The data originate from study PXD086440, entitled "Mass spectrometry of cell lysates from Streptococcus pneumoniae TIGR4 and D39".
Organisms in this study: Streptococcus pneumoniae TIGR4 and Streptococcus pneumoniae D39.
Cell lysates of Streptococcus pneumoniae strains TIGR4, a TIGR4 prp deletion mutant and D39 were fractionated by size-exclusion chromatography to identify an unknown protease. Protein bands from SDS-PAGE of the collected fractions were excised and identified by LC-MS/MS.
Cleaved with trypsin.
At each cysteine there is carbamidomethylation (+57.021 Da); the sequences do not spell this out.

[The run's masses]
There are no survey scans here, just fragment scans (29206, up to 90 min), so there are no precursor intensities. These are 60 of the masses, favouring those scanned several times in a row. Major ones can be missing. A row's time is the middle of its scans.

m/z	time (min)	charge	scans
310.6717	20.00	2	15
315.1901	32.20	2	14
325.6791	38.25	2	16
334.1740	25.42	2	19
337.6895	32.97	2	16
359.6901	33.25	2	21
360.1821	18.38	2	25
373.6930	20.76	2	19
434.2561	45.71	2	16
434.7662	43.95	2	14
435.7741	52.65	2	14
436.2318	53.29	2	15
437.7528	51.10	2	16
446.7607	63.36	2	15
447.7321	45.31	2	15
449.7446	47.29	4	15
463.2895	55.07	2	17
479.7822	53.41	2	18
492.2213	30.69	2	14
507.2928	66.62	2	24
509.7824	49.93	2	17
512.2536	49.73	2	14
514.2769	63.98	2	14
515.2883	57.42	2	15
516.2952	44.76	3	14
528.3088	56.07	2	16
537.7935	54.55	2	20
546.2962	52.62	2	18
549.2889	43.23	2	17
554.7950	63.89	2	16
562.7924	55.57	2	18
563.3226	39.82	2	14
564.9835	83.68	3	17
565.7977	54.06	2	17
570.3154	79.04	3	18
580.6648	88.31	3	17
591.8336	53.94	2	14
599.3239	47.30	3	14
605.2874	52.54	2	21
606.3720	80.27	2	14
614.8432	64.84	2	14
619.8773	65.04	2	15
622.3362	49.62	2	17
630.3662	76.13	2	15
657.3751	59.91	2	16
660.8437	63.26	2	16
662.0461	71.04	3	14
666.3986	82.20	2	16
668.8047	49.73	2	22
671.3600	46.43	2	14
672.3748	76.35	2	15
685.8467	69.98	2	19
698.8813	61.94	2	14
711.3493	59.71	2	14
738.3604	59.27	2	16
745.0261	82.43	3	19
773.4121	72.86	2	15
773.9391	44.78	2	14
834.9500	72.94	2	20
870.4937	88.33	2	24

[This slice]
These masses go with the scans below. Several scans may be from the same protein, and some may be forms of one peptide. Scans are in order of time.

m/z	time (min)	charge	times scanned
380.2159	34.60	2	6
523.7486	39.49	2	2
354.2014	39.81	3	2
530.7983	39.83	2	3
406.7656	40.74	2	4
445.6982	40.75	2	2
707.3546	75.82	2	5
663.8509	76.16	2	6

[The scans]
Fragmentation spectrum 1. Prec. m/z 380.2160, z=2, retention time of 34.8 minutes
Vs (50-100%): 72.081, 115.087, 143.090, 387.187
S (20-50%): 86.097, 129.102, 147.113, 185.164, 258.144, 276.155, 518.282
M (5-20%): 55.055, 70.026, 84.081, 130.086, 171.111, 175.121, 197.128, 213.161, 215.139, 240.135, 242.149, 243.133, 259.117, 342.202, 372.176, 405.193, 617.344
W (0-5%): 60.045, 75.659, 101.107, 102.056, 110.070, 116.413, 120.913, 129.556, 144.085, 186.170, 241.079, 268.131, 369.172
Possible identities: {"AAVIEEK": "99%"}
From: Glutathione-disulfide reductase (gor, A0A0H2ZQK4)
Assigned peaks: a2 (115.09); V immonium (72.08); y3-H2O (387.19); y2 (276.16); y2-H2O (258.14); internal-VI-CO (185.16); y4 (518.28); y1 (147.11); L/I immonium (86.10); y1-H2O (129.10); internal-VI (213.16); y3 (405.19); y1-NH3 (130.09); K-NH3 immonium (84.08); internal-IE (243.13); y5 (617.34); internal-AV (171.11); b3 (242.15); internal-VIE (342.20); internal-IE-CO (215.14); internal-IEE (372.18); E immonium (102.06); K immonium (101.11)

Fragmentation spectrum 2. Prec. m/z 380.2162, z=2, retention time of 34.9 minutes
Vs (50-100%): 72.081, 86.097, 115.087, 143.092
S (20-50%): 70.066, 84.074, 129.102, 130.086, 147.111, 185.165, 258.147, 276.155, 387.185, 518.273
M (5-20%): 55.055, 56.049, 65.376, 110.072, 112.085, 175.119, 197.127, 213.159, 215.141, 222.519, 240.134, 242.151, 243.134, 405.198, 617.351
The same precursor as scan 1 and at about the same time. Shared peaks include that scan's b3, y1, y2, y3, y4 and y5.
Possible identities: {"AAVIEEK": "99%"}
From: Glutathione-disulfide reductase (gor, A0A0H2ZQK4)
Assigned peaks: V immonium (72.08); a2 (115.09); L/I immonium (86.10); y3-H2O (387.19); y1-H2O (129.10); y2 (276.16); y2-H2O (258.15); y1 (147.11); internal-VI-CO (185.17); y4 (518.27); y1-NH3 (130.09); y3 (405.20); internal-IE (243.13); internal-VI (213.16); internal-IE-CO (215.14); y5 (617.35); b3 (242.15)

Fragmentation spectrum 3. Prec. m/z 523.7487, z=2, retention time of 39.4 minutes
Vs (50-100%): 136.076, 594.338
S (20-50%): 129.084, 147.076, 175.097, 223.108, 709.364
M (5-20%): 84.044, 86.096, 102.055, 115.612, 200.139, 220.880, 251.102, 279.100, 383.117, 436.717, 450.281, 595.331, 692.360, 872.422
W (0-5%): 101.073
Possible identities: {"SSYDGSFKR": "99%"}
From: Glutathione-disulfide reductase (gor, A0A0H2ZQK4)
Assigned peaks: Y immonium (136.08); y5 (594.34); y6 (709.36); a2 (147.08); internal-SY-CO (223.11); internal-SY (251.10); y7++ (436.72); internal-YD (279.10); y7 (872.42); y3 (450.28)

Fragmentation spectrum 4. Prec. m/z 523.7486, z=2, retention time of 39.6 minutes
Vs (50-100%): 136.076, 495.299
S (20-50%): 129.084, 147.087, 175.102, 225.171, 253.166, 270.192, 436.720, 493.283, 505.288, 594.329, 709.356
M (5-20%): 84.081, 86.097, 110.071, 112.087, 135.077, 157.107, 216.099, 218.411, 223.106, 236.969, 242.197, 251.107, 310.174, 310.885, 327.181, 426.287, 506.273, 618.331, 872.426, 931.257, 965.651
Same precursor as scan 3 and at about the same time. The peaks in common include scan 3's y5, y6, y7 and y7++.
Possible identities: {"SSYDGSFKR": "90%"}
From: Glutathione-disulfide reductase (gor, A0A0H2ZQK4)
Assigned peaks: Y immonium (136.08); y5 (594.33); y6 (709.36); y7++ (436.72); y1-H2O (157.11); R-NH3 immonium (112.09); y7 (872.43); K-NH3 immonium (84.08)

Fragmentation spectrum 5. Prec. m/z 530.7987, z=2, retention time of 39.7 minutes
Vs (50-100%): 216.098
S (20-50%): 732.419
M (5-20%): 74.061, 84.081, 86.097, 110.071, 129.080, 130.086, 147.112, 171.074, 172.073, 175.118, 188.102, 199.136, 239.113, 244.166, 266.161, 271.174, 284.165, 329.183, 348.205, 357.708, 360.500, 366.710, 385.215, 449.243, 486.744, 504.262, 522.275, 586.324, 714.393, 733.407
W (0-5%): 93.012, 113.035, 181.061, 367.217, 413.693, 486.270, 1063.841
Possible identities: {"TNLPLHTHK": "99%"}
From: Glutathione-disulfide reductase (gor, A0A0H2ZQK4)
Assigned peaks: b2 (216.10); y6 (732.42); y4 (522.28); y3 (385.22); a1 (74.06); L/I immonium (86.10); H immonium (110.07); internal-HT (239.11); K-NH3 immonium (84.08); b3 (329.18); y4-H2O (504.26); y1-NH3 (130.09); y6-H2O (714.39); y6-H2O++ (357.71); y2-H2O (266.16); y6++ (366.71); y1 (147.11); internal-PLH (348.21); a2 (188.10)

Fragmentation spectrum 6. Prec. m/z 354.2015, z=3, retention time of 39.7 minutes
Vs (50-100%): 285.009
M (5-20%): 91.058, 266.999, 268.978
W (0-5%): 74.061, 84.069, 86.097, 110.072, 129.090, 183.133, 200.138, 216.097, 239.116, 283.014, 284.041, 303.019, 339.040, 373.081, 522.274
Possible identities: {"TNLPLHTHK": "90%"}
From: Glutathione-disulfide reductase (gor, A0A0H2ZQK4)
Assigned peaks: y1++ (74.06); L/I immonium (86.10); H immonium (110.07); b2 (216.10); y4 (522.27)

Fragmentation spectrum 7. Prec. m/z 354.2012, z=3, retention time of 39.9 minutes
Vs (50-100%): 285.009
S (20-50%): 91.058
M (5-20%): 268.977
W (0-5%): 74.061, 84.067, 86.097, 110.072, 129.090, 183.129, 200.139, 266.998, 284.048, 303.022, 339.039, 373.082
Possible identities: {"TNLPLHTHK": "60%"}
From: Glutathione-disulfide reductase (gor, A0A0H2ZQK4), if the peptide is right
Assigned peaks: L/I immonium (86.10); y1++ (74.06); H immonium (110.07)

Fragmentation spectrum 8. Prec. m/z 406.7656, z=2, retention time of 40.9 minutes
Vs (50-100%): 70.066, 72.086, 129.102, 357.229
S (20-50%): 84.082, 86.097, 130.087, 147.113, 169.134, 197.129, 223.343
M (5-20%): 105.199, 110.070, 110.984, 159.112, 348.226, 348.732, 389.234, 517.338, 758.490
Possible identities: {"VPVKLEK": "98%"}
From: Glutathione-disulfide reductase (gor, A0A0H2ZQK4)
Assigned peaks: y6++ (357.23); P immonium (70.07); y1-H2O (129.10); a2 (169.13); K-NH3 immonium (84.08); L/I immonium (86.10); y1 (147.11); b2 (197.13); y1-NH3 (130.09); y3 (389.23); y4 (517.34); y6-H2O++ (348.23)

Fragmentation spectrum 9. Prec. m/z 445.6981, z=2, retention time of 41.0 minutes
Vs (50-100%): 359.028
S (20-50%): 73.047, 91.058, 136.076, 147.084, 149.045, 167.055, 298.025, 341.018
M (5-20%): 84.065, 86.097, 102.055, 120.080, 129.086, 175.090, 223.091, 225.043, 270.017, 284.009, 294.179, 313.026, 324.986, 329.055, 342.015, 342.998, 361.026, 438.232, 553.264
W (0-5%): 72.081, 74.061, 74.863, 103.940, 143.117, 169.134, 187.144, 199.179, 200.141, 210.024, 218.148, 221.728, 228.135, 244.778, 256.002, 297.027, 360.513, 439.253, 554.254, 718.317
Compared with scan 3, this peptide measures about 156.10 Da lighter. Shifted by that mass: that scan's y3 to 294.18 (y2 here), y5 to 438.23 (y4 here), y6 to 553.26 (y5 here).
Possible identities: {"SSYDGSFK": "90%"}
From: Glutathione-disulfide reductase (gor, A0A0H2ZQK4)
Assigned peaks: Y immonium (136.08); y4 (438.23); F immonium (120.08); y2 (294.18); y5 (553.26)

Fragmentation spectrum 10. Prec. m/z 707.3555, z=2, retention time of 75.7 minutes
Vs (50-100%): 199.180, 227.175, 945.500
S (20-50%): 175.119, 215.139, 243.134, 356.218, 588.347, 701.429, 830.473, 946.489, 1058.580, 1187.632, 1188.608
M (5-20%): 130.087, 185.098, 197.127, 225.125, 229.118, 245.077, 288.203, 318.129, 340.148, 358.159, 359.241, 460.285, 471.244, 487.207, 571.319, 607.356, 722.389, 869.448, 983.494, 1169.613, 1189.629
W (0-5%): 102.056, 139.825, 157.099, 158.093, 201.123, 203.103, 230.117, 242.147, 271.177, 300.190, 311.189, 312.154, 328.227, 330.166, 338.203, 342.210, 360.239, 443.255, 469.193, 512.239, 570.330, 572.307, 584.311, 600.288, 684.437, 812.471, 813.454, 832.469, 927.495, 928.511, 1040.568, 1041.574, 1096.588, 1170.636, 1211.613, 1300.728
Possible identities: {"TTDLNFDFATLR": "90%"}
From: Glutathione-disulfide reductase (gor, A0A0H2ZQK4)
Assigned peaks: y1 (175.12); y4 (460.29); y5 (607.36); y8 (983.49); b3 (318.13); y6 (722.39); y7 (869.45); y2 (288.20); y10 (1211.61); b2 (203.10); y4-NH3 (443.26); y2-NH3 (271.18); y9 (1096.59); y1-NH3 (158.09)
Probable second peptide in the scan: LLELDEIQTAIR, charge 2, m/z 707.40; its peaks: b2 (227.18); b3 (356.22); y3 (359.24); y5 (588.35); y6 (701.43); y7 (830.47); y8 (945.50); y9 (1058.58); y10 (1187.63)

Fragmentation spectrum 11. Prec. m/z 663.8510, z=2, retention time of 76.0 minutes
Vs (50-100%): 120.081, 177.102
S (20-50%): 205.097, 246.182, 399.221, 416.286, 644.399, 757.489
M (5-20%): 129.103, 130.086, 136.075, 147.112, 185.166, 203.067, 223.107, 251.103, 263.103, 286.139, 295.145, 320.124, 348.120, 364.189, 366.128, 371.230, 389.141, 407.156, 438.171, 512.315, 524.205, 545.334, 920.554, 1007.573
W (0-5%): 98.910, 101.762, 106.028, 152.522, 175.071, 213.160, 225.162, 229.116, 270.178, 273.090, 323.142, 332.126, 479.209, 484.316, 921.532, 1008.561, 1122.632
Possible identities: {"GFDSYIVEGLVK": "99%"}
From: Glutathione-disulfide reductase (gor, A0A0H2ZQK4)
Assigned peaks: a2 (177.10); F immonium (120.08); b2 (205.10); y6 (644.40); y4 (416.29); y7 (757.49); y2 (246.18); internal-IVEG (399.22); Y immonium (136.08); y5 (545.33); y1 (147.11); b3 (320.12); internal-VEG (286.14); internal-DSY-H2O (348.12); y8 (920.55); internal-DS (203.07); y1-NH3 (130.09); y1-H2O (129.10); internal-SY (251.10); b4-H2O (389.14); internal-SY-CO (223.11); internal-IV-CO (185.17); internal-FD (263.10); b4 (407.16); internal-DSY (366.13); y9 (1007.57); internal-SYI (364.19); internal-IV (213.16); internal-DS-CO (175.07); internal-VE (229.12)

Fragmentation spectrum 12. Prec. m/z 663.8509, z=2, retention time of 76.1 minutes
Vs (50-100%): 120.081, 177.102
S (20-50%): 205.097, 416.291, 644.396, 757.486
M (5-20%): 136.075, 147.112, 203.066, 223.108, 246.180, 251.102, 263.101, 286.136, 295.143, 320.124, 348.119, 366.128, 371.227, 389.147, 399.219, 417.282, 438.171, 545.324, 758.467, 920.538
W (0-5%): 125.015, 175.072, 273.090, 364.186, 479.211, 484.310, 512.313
The same precursor as scan 11 and at about the same time. The peaks in common include scan 11's b3, y1, y2, y4, y5, y6, y7 and y8.
Possible identities: {"GFDSYIVEGLVK": "99%"}
From: Glutathione-disulfide reductase (gor, A0A0H2ZQK4)
Assigned peaks: a2 (177.10); F immonium (120.08); b2 (205.10); y6 (644.40); y4 (416.29); y7 (757.49); y5 (545.32); Y immonium (136.08); y2 (246.18); y1 (147.11); b3 (320.12); internal-DS (203.07); internal-DSY-H2O (348.12); y8 (920.54); internal-FD (263.10); b4-H2O (389.15); internal-VEG (286.14); internal-DSY (366.13); internal-SY (251.10); internal-SY-CO (223.11); internal-DSYI (479.21); internal-SYI (364.19); internal-DS-CO (175.07)

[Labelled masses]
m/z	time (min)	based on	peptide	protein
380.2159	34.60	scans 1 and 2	AAVIEEK	gor
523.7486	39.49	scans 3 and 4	SSYDGSFKR	gor
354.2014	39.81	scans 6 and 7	TNLPLHTHK	gor
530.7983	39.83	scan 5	TNLPLHTHK	gor
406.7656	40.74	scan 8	VPVKLEK	gor
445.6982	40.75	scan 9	SSYDGSFK	gor
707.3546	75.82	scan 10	TTDLNFDFATLR	gor
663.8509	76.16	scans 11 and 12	GFDSYIVEGLVK	gor

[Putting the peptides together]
- Scans 1, 2, 3, 4, 5, 6, 8, 9, 10, 11 and 12: 7 peptides of Glutathione-disulfide reductase (gor, A0A0H2ZQK4). These scans cover residues 29-35, 73-84, 96-104, 204-215 and 220-235 of its 448 residues. Scan 7 may belong here too.